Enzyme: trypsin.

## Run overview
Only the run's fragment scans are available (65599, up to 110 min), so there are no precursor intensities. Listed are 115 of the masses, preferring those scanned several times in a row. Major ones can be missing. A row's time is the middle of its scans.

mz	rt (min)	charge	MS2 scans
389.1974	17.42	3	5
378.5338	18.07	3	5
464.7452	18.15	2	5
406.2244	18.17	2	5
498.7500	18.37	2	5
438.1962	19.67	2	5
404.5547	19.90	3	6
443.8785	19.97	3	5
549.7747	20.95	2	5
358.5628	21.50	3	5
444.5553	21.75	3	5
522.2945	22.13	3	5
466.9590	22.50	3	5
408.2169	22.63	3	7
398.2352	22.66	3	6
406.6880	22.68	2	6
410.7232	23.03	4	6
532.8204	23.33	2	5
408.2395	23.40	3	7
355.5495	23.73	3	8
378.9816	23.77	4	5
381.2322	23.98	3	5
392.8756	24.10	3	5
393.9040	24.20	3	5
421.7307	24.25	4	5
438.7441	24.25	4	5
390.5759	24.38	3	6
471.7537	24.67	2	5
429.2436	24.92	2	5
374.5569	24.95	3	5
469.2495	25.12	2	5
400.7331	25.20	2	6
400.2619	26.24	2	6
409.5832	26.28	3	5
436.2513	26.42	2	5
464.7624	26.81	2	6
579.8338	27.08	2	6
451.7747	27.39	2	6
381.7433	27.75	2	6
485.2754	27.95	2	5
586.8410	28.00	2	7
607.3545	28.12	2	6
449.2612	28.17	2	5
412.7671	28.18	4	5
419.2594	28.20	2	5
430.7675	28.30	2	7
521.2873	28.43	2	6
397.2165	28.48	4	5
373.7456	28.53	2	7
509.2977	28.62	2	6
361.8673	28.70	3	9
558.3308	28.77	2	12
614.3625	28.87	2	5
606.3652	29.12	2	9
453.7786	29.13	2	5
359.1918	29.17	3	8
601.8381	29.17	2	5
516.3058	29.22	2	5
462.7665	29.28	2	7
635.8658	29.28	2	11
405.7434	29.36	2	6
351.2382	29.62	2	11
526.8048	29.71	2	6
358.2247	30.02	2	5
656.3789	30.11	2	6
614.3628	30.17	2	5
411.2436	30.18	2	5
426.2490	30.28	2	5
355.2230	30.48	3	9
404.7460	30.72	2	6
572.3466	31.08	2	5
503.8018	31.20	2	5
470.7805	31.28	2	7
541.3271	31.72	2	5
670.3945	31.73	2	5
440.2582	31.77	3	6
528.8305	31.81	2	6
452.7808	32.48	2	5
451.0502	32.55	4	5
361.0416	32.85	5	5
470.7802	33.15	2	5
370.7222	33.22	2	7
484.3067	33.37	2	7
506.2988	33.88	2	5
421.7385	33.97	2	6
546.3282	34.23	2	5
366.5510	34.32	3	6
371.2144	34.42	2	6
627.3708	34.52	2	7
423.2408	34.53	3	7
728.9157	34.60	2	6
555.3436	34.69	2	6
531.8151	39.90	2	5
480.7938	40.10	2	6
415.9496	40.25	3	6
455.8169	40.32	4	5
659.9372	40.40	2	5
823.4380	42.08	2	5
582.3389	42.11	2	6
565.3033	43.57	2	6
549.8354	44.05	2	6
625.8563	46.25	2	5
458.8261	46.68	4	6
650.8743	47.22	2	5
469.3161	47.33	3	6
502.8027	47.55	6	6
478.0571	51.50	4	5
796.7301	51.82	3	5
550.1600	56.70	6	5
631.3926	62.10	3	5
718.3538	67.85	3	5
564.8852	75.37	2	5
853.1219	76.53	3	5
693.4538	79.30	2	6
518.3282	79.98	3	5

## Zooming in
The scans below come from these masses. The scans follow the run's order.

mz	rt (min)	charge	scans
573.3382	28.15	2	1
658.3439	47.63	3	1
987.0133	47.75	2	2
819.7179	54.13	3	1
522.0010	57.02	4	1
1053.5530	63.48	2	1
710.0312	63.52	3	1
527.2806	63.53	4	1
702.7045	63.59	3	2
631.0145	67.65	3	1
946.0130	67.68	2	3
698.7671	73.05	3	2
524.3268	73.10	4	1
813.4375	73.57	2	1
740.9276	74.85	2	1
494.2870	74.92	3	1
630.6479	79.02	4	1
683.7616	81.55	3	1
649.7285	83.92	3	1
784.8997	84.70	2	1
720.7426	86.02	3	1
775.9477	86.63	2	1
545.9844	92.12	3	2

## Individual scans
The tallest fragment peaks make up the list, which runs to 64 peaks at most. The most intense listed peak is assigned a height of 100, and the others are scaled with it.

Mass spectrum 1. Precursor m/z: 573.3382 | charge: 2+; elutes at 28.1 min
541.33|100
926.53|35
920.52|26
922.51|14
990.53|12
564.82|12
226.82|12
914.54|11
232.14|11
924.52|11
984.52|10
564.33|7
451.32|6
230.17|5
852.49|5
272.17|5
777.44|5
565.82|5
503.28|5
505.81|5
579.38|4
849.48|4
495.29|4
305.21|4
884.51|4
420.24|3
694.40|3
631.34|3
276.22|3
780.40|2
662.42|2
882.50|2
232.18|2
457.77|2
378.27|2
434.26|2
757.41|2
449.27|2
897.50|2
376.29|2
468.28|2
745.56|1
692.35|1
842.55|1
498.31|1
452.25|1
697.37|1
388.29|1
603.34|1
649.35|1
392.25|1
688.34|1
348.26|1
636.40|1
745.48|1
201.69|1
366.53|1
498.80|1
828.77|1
Candidates, best first: not identified

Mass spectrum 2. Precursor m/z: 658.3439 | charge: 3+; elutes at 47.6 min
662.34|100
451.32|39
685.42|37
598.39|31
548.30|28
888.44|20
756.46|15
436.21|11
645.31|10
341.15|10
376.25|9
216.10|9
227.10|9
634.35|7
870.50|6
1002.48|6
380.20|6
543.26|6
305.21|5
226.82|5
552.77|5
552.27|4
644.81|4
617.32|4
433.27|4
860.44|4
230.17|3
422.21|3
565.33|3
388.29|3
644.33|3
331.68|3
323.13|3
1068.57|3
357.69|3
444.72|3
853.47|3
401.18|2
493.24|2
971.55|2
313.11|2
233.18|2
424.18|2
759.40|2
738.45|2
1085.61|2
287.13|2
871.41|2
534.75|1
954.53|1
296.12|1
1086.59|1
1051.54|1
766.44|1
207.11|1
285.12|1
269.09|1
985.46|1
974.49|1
Candidates, best first:
- (+304.21)-AGDNPENTNASFK(+304.21) (confident)
Explained peaks: 216.10 int(NT), 227.10 int(PE), 287.13 int(TNA), 305.21 tag ion, 323.13 int(NPE-H2O), 341.15 int(NPE), 376.25 b1, 401.18 int(NTNA), 433.27 b2, 451.32 y1, 548.30 b3, 598.39 y2, 634.35 a4, 644.33 b4-H2O, 645.31 b4-NH3, 662.34 b4, 685.42 y3, 738.45 y4-H2O, 756.46 y4, 759.40 b5, 853.47 y5-NH3, 860.44 a6, 870.50 y5, 871.41 b6-NH3, 888.44 b6, 954.53 y6-NH3, 971.55 y6, 974.49 a7, 985.46 b7-NH3, 1002.48 b7, 1068.57 y7-NH3

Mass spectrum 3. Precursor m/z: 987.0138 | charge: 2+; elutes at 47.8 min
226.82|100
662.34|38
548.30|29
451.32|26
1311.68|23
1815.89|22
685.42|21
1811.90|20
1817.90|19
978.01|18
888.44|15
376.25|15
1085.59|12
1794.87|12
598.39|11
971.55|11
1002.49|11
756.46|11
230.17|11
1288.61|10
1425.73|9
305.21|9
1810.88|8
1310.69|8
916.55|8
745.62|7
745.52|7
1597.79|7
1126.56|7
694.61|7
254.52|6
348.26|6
Same neutral mass as scan 2, in a different charge state and at about the same time. Recurring here: that scan's b4, b6, b7, y1, y2, y3, y4 and y6.
Candidates, best first:
- (+304.21)-AGDNPENTNASFK(+304.21) (confident)
Explained peaks: 305.21 tag ion, 348.26 a1, 376.25 b1, 451.32 y1, 548.30 b3, 598.39 y2, 662.34 b4, 685.42 y3, 756.46 y4, 888.44 b6, 971.55 y6, 978.01 prec-H2O++, 1002.49 b7, 1085.59 y7, 1288.61 b10, 1311.68 y9, 1425.73 y10, 1597.79 y12

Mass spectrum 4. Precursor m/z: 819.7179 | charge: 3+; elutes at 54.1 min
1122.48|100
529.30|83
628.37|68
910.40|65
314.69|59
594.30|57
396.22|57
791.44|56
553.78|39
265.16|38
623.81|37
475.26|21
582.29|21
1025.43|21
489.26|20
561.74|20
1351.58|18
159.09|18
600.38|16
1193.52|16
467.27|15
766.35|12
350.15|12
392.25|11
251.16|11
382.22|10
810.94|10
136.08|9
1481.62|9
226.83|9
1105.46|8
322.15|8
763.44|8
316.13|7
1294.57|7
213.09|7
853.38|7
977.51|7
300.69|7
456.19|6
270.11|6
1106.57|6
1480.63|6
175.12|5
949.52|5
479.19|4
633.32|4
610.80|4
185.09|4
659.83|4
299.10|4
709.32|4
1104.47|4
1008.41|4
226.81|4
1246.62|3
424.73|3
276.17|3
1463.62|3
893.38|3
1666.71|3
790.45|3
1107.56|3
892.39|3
Candidates, best first:
- (+304.21)-SHVYWEGTAPDGSGDGNFTR (confident)
Explained peaks: 136.08 Imm-Y, 159.09 Imm-W, 175.12 y1, 185.09 int(PD-CO), 213.09 int(PD), 265.16 b2++, 270.11 int(PDG), 276.17 y2, 314.69 b3++, 316.13 int(WE), 322.15 int(YW-CO), 350.15 int(YW), 392.25 b1, 396.22 b4++, 479.19 int(YWE), 489.26 b5++, 529.30 b2, 553.78 b6++, 561.74 y11++, 582.29 b7++, 594.30 y5, 600.38 a3, 623.81 b8-H2O++, 628.37 b3, 709.32 y6, 763.44 a4, 766.35 y7, 791.44 b4, 853.38 y8, 892.39 y9-H2O, 893.38 y9-NH3, 910.40 y9, 949.52 a5, 977.51 b5, 1008.41 y10-NH3, 1025.43 y10, 1104.47 y11-H2O, 1105.46 y11-NH3, 1122.48 y11, 1193.52 y12, 1246.62 b8-H2O, 1294.57 y13, 1351.58 y14, 1480.63 y15, 1666.71 y16

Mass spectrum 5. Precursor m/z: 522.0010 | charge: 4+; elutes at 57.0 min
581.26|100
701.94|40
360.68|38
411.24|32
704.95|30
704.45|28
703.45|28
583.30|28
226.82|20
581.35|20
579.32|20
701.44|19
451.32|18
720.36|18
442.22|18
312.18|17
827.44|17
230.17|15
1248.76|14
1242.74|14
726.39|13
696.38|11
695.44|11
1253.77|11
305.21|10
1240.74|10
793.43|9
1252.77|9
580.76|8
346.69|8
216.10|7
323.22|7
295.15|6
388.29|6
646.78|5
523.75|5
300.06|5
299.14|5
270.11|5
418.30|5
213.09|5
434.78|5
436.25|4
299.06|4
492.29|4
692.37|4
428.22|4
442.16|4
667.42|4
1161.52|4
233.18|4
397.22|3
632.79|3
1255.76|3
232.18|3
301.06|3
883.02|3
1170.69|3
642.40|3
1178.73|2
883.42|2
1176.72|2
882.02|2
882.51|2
Candidates, best first:
- (+304.21)-YDHYYDMPDGIVHR (confident)
Explained peaks: 213.09 int(PD), 270.11 int(PDG), 295.15 y2-NH3, 305.21 tag ion, 312.18 y2, 360.68 b3++, 397.22 y7++, 411.24 y3, 442.16 int(YYD), 442.22 b4++, 523.75 b5++, 581.26 b6++, 581.35 y5, 583.30 b2, 646.78 b7++, 692.37 a3, 696.38 y6, 720.36 b3, 793.43 y7, 883.42 b4, 1161.52 b6

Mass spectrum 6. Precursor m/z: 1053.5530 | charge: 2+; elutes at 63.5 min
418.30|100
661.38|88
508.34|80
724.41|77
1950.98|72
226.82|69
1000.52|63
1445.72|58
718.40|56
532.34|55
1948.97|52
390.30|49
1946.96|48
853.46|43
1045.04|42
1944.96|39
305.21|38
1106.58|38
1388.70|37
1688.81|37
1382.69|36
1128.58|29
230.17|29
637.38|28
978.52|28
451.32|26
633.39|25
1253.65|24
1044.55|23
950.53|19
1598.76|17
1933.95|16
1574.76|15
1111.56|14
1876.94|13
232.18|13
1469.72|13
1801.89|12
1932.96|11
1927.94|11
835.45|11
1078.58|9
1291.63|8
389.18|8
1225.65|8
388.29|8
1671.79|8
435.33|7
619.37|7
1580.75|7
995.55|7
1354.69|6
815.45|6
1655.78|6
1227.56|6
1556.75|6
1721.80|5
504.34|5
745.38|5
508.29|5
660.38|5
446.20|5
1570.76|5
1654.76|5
Candidates, best first:
- (+304.21)-INEGPYQFESEGK(+304.21) (confident)
Explained peaks: 305.21 tag ion, 389.18 int(PYQ), 390.30 a1, 418.30 b1, 446.20 int(GPYQ), 451.32 y1, 504.34 a2, 508.34 y2, 532.34 b2, 619.37 y3-H2O, 633.39 a3, 637.38 y3, 661.38 b3, 718.40 b4, 724.41 y4, 815.45 b5, 835.45 y5-H2O, 853.46 y5, 950.53 a6, 978.52 b6, 1000.52 y6, 1044.55 prec-H2O++, 1045.04 prec-NH3++, 1078.58 a7, 1106.58 b7, 1111.56 y7-NH3, 1128.58 y7, 1225.65 a8, 1253.65 b8, 1354.69 a9, 1382.69 b9, 1388.70 y9, 1445.72 y10, 1469.72 b10, 1556.75 y11-H2O, 1570.76 a11, 1574.76 y11, 1580.75 b11-H2O, 1598.76 b11, 1655.78 b12, 1671.79 y12-NH3, 1688.81 y12

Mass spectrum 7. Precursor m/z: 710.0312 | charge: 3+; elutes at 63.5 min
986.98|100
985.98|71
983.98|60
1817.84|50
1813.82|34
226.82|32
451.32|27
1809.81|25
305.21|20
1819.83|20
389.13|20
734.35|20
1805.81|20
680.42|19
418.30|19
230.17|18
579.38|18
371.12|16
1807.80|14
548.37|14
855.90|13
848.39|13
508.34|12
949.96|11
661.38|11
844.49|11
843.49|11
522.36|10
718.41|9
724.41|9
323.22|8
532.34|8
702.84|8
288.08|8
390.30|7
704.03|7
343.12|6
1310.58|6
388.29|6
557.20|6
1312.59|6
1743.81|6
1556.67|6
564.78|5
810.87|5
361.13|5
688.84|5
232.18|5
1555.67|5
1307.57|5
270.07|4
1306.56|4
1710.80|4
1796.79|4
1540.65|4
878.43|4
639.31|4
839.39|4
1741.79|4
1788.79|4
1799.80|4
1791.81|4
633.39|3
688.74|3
Compared with scan 6, the neutral mass is about 21.98 Da heavier. Recurring here: scan 6's b1, b2, b3, b4, y1, y2 and y4. Shifted by that mass: that scan's y12 to 1710.80.
Candidates, best first:
- (+304.21)-INEGPYQFESEGK(+304.21) and a sodium ion in place of a proton (+21.982 Da), position not fixed by the fragments (probable)
Explained peaks: 305.21 tag ion, 390.30 a1, 418.30 b1, 451.32 y1, 508.34 y2, 532.34 b2, 633.39 a3, 661.38 b3, 704.03 prec-H2O+++, 718.41 b4, 724.41 y4, 734.35 y10++, 855.90 y12++, 1710.80 y12

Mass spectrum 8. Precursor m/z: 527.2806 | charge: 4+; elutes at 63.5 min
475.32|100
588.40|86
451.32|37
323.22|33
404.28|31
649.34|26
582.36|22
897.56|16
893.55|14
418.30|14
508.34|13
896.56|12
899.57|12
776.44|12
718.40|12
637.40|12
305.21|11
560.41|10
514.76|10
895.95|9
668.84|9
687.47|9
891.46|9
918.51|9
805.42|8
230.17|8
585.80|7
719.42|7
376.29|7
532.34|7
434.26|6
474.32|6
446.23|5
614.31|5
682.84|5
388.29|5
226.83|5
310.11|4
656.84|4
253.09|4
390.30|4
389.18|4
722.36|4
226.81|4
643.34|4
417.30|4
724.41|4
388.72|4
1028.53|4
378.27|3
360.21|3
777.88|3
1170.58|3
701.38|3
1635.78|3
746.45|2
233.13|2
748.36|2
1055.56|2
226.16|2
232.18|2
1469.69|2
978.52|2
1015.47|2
The same neutral mass as scan 6, at another charge and at about the same time. The peaks in common include that scan's b1, b2, b4, b6, y1, y2 and y4.
Candidates, best first:
- (+304.21)-INEGPYQFESEGK(+304.21) (confident)
Explained peaks: 226.16 y1++, 305.21 tag ion, 390.30 a1, 418.30 b1, 451.32 y1, 508.34 y2, 532.34 b2, 701.38 b4-NH3, 718.40 b4, 724.41 y4, 978.52 b6

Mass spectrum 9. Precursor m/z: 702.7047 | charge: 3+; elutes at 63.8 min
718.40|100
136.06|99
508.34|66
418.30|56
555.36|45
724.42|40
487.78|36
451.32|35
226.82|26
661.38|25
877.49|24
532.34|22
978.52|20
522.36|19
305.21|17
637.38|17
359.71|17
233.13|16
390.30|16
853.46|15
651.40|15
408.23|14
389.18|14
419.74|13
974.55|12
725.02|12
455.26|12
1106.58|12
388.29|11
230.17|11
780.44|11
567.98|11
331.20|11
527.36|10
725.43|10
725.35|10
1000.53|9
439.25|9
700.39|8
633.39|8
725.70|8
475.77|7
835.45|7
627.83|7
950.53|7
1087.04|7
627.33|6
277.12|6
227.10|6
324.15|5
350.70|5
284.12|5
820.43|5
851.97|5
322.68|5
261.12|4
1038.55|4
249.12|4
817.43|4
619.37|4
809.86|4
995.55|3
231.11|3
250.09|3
Same neutral mass as scan 6, in a different charge state and at about the same time. Shared peaks include that scan's b6, b7, y1, y2, y3, y4, y5 and y6.
Candidates, best first:
- (+304.21)-INEGPYQFESEGK(+304.21) (confident)
Explained peaks: 233.13 int(PY-CO), 249.12 int(FE-CO), 261.12 int(PY), 277.12 int(FE), 284.12 int(EGP), 305.21 tag ion, 389.18 int(PYQ), 390.30 a1, 418.30 b1, 451.32 y1, 508.34 y2, 532.34 b2, 619.37 y3-H2O, 633.39 a3, 637.38 y3, 661.38 b3, 700.39 b4-H2O, 718.40 b4, 724.42 y4, 835.45 y5-H2O, 853.46 y5, 950.53 a6, 978.52 b6, 1000.53 y6, 1106.58 b7

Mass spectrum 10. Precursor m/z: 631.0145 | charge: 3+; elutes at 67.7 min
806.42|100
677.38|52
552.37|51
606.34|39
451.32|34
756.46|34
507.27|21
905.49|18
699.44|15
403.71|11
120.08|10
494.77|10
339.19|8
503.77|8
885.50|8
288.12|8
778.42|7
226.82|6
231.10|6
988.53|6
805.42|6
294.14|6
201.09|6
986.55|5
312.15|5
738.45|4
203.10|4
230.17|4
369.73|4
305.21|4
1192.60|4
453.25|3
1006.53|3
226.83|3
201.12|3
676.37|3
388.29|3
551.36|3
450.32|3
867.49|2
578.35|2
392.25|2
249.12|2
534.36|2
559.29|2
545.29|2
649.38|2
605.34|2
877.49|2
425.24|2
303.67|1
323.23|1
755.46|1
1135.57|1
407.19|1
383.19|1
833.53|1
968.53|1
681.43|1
Candidates, best first:
- (+304.21)-SDVAEVTEGFTK(+304.21) (confident)
Explained peaks: 120.08 Imm-F, 201.09 int(AE), 201.12 int(VT), 203.10 int(TE-CO), 231.10 int(TE), 249.12 int(FT), 288.12 int(TEG), 305.21 tag ion, 369.73 y4-H2O++, 392.25 b1, 451.32 y1, 507.27 b2, 534.36 y2-H2O, 552.37 y2, 578.35 a3, 606.34 b3, 649.38 a4, 677.38 b4, 681.43 y3-H2O, 699.44 y3, 738.45 y4-H2O, 756.46 y4, 778.42 a5, 806.42 b5, 867.49 y5-H2O, 877.49 a6, 885.50 y5, 905.49 b6, 968.53 y6-H2O, 986.55 y6, 988.53 b7-H2O, 1006.53 b7, 1135.57 b8, 1192.60 b9

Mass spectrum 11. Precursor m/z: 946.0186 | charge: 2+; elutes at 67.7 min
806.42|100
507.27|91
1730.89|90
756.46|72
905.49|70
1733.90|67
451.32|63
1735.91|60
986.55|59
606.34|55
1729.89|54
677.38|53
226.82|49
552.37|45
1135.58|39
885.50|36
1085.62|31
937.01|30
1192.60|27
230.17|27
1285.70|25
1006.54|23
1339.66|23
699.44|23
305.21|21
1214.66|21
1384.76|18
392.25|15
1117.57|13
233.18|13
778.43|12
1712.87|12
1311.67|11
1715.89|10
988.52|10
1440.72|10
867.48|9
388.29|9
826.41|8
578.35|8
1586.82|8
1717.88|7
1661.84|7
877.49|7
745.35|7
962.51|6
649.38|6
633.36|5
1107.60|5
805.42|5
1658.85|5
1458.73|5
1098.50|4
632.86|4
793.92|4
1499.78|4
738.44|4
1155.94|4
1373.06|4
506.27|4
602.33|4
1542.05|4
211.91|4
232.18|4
The same neutral mass as scan 10, in a different charge state and at about the same time. The peaks in common include scan 10's b8, b9, y1, y2, y3, y4, y5 and y6.
Candidates, best first:
- (+304.21)-SDVAEVTEGFTK(+304.21) (confident)
Explained peaks: 305.21 tag ion, 392.25 b1, 451.32 y1, 507.27 b2, 552.37 y2, 578.35 a3, 606.34 b3, 649.38 a4, 677.38 b4, 699.44 y3, 756.46 y4, 778.43 a5, 806.42 b5, 867.48 y5-H2O, 877.49 a6, 885.50 y5, 905.49 b6, 937.01 prec-H2O++, 986.55 y6, 988.52 b7-H2O, 1006.54 b7, 1085.62 y7, 1117.57 b8-H2O, 1135.58 b8, 1192.60 b9, 1214.66 y8, 1285.70 y9, 1311.67 a10, 1339.66 b10, 1384.76 y10, 1440.72 b11, 1499.78 y11

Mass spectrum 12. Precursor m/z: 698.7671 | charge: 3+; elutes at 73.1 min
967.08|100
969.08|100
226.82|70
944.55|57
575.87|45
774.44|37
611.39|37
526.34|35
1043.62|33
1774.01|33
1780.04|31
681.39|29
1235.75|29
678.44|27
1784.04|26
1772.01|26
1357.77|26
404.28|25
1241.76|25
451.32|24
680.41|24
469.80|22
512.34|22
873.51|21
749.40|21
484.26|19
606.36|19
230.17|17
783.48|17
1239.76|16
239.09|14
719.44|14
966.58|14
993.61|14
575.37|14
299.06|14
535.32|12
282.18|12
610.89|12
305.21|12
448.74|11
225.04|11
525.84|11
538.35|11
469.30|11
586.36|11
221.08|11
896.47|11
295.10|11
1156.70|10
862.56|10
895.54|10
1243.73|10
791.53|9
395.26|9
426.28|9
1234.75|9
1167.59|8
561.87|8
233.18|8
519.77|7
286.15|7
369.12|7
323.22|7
Candidates, best first:
- (+304.21)-K(+304.21)NSLVAVSTGLLQR (confident)
Explained peaks: 286.15 y2-NH3, 305.21 tag ion, 426.28 b2++, 469.80 b3++, 526.34 b4++, 575.87 b5++, 586.36 y5, 611.39 b6++, 774.44 y7, 783.48 b10++, 873.51 y8, 944.55 y9, 1043.62 y10, 1156.70 y11, 1243.73 y12, 1357.77 y13
Another precursor seems to contribute: (+304.21)-VMAIGGLK(+304.21), 2+, precursor 698.95. Ions: 451.32 y1, 535.32 b2, 606.36 b3, 678.44 y4, 719.44 b4, 791.53 y5, 862.56 y6, 993.61 y7

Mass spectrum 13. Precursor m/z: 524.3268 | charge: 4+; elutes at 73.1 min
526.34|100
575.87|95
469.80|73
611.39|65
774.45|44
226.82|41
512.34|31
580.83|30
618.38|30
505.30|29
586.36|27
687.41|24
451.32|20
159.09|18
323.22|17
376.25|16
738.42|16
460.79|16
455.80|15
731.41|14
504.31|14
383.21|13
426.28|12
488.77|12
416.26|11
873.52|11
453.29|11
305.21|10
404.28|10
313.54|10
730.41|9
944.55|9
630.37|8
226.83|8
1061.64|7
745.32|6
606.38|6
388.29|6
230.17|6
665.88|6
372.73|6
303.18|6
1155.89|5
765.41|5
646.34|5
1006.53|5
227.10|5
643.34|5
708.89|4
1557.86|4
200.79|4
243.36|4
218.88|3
Same neutral mass as scan 12, at another charge and at about the same time. Shared peaks include that scan's b3++, b4++, b5++, b6++, y5, y7, y8 and y9.
Candidates, best first:
- (+304.21)-K(+304.21)NSLVAVSTGLLQR (confident)
Explained peaks: 303.18 y2, 305.21 tag ion, 416.26 y3, 426.28 b2++, 460.79 b3-H2O++, 469.80 b3++, 526.34 b4++, 575.87 b5++, 586.36 y5, 611.39 b6++, 687.41 y6, 774.45 y7, 873.52 y8, 944.55 y9

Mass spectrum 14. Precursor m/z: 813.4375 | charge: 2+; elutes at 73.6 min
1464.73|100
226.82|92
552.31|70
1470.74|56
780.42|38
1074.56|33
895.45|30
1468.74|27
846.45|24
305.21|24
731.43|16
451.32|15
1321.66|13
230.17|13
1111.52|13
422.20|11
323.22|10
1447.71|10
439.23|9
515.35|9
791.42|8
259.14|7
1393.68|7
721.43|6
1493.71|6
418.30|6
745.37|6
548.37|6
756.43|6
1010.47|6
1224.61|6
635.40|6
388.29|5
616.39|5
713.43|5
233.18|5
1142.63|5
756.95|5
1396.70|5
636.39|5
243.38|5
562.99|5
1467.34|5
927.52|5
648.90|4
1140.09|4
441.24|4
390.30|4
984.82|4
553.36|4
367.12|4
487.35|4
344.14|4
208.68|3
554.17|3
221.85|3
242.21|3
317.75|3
Candidates, best first:
- (+304.21)-PITDDLDIYTR (confident)
Explained peaks: 259.14 y2-NH3, 305.21 tag ion, 344.14 int(DDL), 422.20 y3-NH3, 439.23 y3, 487.35 a2, 515.35 b2, 552.31 y4, 616.39 b3, 731.43 b4, 780.42 y6, 846.45 b5, 895.45 y7, 1010.47 y8, 1074.56 b7, 1111.52 y9, 1224.61 y10

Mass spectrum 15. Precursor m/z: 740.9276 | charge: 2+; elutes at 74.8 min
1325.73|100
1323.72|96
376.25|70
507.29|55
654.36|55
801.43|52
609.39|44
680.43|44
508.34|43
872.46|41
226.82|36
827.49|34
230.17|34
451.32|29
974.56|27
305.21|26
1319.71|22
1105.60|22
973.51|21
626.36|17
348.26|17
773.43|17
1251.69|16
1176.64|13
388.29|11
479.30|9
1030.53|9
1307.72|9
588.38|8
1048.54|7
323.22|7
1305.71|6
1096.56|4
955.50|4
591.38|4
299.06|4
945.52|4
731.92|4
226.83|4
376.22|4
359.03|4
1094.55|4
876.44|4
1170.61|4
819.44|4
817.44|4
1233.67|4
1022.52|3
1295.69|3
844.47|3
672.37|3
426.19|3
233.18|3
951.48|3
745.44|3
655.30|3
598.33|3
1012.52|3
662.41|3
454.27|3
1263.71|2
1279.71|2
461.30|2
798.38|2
Candidates, best first:
- (+304.21)-AMFFATGK(+304.21) (confident)
Explained peaks: 305.21 tag ion, 348.26 a1, 376.25 b1, 426.19 int(MFF), 451.32 y1, 479.30 a2, 507.29 b2, 508.34 y2, 591.38 y3-H2O, 609.39 y3, 626.36 a3, 654.36 b3, 662.41 y4-H2O, 680.43 y4, 731.92 prec-H2O++, 773.43 a4, 801.43 b4, 827.49 y5, 844.47 a5, 872.46 b5, 945.52 a6, 955.50 b6-H2O, 973.51 b6, 974.56 y6, 1012.52 b7-H2O, 1030.53 b7, 1105.60 y7

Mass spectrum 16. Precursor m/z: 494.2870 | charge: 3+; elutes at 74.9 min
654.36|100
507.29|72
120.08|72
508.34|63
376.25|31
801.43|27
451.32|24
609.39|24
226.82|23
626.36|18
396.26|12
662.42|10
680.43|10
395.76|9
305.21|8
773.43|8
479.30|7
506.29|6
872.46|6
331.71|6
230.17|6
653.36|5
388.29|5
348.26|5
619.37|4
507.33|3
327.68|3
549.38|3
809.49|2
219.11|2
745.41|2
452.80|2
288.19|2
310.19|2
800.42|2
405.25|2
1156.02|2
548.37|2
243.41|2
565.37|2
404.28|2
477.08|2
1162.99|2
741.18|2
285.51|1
The same neutral mass as scan 15, at another charge and at about the same time. The peaks in common include scan 15's b2, b3, b4, b5, y1, y2, y3 and y4.
Candidates, best first:
- (+304.21)-AMFFATGK(+304.21) (confident)
Explained peaks: 120.08 Imm-F, 219.11 int(FA), 305.21 tag ion, 331.71 y4-H2O++, 348.26 a1, 376.25 b1, 405.25 y5-H2O++, 451.32 y1, 479.30 a2, 507.29 b2, 508.34 y2, 609.39 y3, 626.36 a3, 654.36 b3, 662.42 y4-H2O, 680.43 y4, 773.43 a4, 801.43 b4, 809.49 y5-H2O, 872.46 b5

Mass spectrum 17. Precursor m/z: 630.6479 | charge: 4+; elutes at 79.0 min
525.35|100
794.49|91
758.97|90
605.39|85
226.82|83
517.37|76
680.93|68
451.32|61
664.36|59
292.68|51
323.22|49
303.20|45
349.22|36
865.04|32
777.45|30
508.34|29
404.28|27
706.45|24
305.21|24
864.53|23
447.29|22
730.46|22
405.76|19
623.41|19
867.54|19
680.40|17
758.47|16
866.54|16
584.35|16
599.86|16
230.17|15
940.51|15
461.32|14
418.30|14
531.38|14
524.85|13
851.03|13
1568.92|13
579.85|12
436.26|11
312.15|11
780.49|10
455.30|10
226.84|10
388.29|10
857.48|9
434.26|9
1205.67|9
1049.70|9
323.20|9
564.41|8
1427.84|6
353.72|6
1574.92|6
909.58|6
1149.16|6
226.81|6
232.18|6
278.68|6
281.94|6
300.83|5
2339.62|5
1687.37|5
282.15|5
Candidates, best first:
- (+304.21)-K(+304.21)AIQPVDVGAILTPGK(+304.21) (confident)
Explained peaks: 303.20 y3++, 305.21 tag ion, 312.15 int(PVD), 353.72 y4++, 451.32 y1, 461.32 b3++, 508.34 y2, 525.35 b4++, 605.39 y3, 623.41 b6++, 680.93 b7++, 706.45 y4, 730.46 b8++, 758.97 b9++, 794.49 b10++, 851.03 b11++, 1049.70 b4

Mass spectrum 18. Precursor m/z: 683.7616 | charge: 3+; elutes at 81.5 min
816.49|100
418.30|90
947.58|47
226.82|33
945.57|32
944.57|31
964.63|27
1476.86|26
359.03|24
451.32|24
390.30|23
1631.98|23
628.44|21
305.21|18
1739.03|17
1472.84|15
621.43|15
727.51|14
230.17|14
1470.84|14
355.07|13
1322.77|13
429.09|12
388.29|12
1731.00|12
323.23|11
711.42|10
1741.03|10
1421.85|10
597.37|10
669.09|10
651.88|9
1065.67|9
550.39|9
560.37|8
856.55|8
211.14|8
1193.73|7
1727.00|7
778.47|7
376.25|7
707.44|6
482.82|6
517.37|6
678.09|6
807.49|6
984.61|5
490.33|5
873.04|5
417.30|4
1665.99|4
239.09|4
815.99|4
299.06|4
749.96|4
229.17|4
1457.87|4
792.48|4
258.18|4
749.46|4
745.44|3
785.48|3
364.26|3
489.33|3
Candidates, best first:
- (+304.21)-LPIVEQTPLFK(+304.21)R (confident)
Explained peaks: 211.14 int(PI), 305.21 tag ion, 390.30 a1, 418.30 b1, 482.82 y5++, 597.37 y7++, 628.44 b3, 678.09 prec-NH3+++, 711.42 y9++, 727.51 b4, 807.49 y11-H2O++, 816.49 y11++, 856.55 b5, 964.63 y5, 984.61 b6, 1065.67 y6, 1193.73 y7, 1322.77 y8, 1421.85 y9, 1631.98 y11

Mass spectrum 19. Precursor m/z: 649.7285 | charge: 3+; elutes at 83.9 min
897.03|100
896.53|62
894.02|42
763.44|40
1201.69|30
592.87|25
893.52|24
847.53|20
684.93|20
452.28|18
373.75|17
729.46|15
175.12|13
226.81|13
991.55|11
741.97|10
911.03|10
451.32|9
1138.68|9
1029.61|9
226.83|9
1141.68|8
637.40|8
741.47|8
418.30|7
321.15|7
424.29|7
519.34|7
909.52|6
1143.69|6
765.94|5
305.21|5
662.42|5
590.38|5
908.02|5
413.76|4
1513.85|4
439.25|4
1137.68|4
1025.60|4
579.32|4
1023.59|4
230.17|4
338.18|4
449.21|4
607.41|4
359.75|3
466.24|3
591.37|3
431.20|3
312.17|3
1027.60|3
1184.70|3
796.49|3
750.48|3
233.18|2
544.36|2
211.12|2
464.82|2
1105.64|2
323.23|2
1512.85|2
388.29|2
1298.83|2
Candidates, best first:
- (+304.21)-LTARPILDIALQYR (confident)
Explained peaks: 175.12 y1, 305.21 tag ion, 321.15 y2-NH3, 338.18 y2, 373.75 b4++, 413.76 b5-NH3++, 418.30 b1, 439.25 int(PILD), 449.21 y3-NH3, 466.24 y3, 519.34 b2, 579.32 y4, 590.38 b3, 592.87 b8++, 684.93 b10++, 729.46 b4-NH3, 741.47 b11++, 741.97 b11++ M+1, 763.44 y6, 796.49 b12-H2O++, 991.55 y8, 1201.69 y10, 1512.85 y13-NH3

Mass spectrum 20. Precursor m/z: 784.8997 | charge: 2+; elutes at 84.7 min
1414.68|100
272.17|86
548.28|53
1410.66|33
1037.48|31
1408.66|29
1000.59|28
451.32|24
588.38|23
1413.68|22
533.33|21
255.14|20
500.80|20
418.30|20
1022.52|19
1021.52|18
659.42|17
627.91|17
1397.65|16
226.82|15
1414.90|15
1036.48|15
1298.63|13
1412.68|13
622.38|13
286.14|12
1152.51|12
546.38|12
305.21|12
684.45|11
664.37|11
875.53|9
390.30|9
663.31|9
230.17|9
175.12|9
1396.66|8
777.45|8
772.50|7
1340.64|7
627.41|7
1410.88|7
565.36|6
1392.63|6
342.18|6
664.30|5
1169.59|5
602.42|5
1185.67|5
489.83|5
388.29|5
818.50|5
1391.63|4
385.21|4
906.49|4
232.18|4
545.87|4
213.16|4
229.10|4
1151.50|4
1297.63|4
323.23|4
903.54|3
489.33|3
Candidates, best first:
- (+304.21)-IDMLEDFEPR (confident)
Explained peaks: 175.12 y1, 255.14 y2-NH3, 272.17 y2, 305.21 tag ion, 390.30 a1, 418.30 b1, 533.33 b2, 548.28 y4, 663.31 y5, 664.37 b3, 777.45 b4, 906.49 b5, 1021.52 b6, 1022.52 b6 M+1, 1036.48 y8, 1151.50 y9, 1297.63 b8
Another precursor seems to contribute: (+304.21)-K(+304.21)QILYLLGPVGGGK(+304.21), 3+, precursor 785.84. Ions: 451.32 y1, 565.36 y3, 622.38 y4, 818.50 y6, 875.53 y7

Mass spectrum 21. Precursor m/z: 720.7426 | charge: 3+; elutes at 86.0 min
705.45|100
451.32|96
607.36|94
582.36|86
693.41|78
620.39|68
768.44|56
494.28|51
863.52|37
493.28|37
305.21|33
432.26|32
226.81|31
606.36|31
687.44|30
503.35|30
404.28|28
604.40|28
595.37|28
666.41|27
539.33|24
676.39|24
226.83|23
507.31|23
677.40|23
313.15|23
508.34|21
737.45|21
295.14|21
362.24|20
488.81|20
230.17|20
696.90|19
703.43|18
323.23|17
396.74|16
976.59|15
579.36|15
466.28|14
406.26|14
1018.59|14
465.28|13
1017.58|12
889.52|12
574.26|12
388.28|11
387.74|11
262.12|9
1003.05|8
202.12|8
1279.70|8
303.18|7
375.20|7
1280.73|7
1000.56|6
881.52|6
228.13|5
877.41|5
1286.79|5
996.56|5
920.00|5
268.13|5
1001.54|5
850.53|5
Candidates, best first:
- (+304.21)-VVTTPSQFN(+0.98)LWMK(+304.21) (possible)
- (+304.21)-VVTTPSQFNLWMK(+304.21) at M+1 (unlikely)
- (+304.21)-VVTTPSQ(+0.98)FNLWMK(+304.21) (unlikely)
Explained peaks (best match): 295.14 int(PSQ-H2O), 305.21 tag ion, 313.15 int(PSQ), 404.28 b1, 451.32 y1, 503.35 b2, 582.36 y2, 604.40 b3, 687.44 b4-H2O, 705.45 b4, 768.44 y3, 863.52 y4-H2O, 881.52 y4, 996.56 y5, 1000.56 b7-NH3, 1017.58 b7, 1018.59 b7 M+1, 1279.70 b9

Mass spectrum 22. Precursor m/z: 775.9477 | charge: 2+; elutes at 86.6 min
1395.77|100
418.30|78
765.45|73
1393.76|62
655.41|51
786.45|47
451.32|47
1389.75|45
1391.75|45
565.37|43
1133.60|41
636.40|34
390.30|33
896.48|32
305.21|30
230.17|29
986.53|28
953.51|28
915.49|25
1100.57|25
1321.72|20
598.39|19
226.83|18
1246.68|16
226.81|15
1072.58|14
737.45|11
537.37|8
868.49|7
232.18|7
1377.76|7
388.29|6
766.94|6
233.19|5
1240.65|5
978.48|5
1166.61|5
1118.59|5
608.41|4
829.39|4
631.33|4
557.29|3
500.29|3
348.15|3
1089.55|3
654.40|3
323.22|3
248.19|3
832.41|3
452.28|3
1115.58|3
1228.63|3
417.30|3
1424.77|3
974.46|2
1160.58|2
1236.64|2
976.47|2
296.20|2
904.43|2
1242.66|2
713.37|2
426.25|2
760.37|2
Candidates, best first:
- (+304.21)-LFAEMGFK(+304.21) (confident)
Explained peaks: 305.21 tag ion, 348.15 int(FAE), 390.30 a1, 418.30 b1, 451.32 y1, 537.37 a2, 565.37 b2, 598.39 y2, 608.41 a3, 636.40 b3, 655.41 y3, 737.45 a4, 765.45 b4, 766.94 prec-H2O++, 786.45 y4, 868.49 a5, 896.48 b5, 915.49 y5, 953.51 b6, 986.53 y6, 1072.58 a7, 1100.57 b7, 1115.58 y7-H2O, 1133.60 y7

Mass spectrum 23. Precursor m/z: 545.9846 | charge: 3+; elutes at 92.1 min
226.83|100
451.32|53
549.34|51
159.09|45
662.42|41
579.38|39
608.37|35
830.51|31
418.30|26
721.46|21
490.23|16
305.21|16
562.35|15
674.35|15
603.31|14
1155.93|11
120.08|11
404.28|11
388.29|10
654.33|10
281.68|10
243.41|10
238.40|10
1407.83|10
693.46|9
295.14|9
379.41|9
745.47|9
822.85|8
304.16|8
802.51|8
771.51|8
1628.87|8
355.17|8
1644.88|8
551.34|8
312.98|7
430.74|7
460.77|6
Candidates, best first:
- (+304.21)-VFGILQALGEER (confident)
Explained peaks: 120.08 Imm-F, 304.16 y2, 305.21 tag ion, 404.28 b1, 490.23 y4, 603.31 y5, 608.37 b3, 674.35 y6, 693.46 a4, 721.46 b4

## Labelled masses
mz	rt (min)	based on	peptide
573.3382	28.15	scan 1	unassigned
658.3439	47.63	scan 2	(+304.21)-AGDNPENTNASFK(+304.21)
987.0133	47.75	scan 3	(+304.21)-AGDNPENTNASFK(+304.21)
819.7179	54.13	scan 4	(+304.21)-SHVYWEGTAPDGSGDGNFTR
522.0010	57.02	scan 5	(+304.21)-YDHYYDMPDGIVHR
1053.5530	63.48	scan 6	(+304.21)-INEGPYQFESEGK(+304.21)
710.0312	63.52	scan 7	(+304.21)-INEGPYQFESEGK(+304.21) and a sodium ion in place of a proton (+21.982 Da), position not fixed by the fragments
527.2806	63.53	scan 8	(+304.21)-INEGPYQFESEGK(+304.21)
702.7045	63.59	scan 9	(+304.21)-INEGPYQFESEGK(+304.21)
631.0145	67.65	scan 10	(+304.21)-SDVAEVTEGFTK(+304.21)
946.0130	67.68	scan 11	(+304.21)-SDVAEVTEGFTK(+304.21)
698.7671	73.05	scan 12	(+304.21)-K(+304.21)NSLVAVSTGLLQR
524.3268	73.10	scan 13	(+304.21)-K(+304.21)NSLVAVSTGLLQR
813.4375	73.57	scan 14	(+304.21)-PITDDLDIYTR
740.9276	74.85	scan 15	(+304.21)-AMFFATGK(+304.21)
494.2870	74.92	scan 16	(+304.21)-AMFFATGK(+304.21)
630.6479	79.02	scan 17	(+304.21)-K(+304.21)AIQPVDVGAILTPGK(+304.21)
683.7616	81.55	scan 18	(+304.21)-LPIVEQTPLFK(+304.21)R
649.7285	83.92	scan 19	(+304.21)-LTARPILDIALQYR
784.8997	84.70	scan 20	(+304.21)-IDMLEDFEPR
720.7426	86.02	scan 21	(+304.21)-VVTTPSQFN(+0.98)LWMK(+304.21) (uncertain)
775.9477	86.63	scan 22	(+304.21)-LFAEMGFK(+304.21)
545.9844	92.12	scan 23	(+304.21)-VFGILQALGEER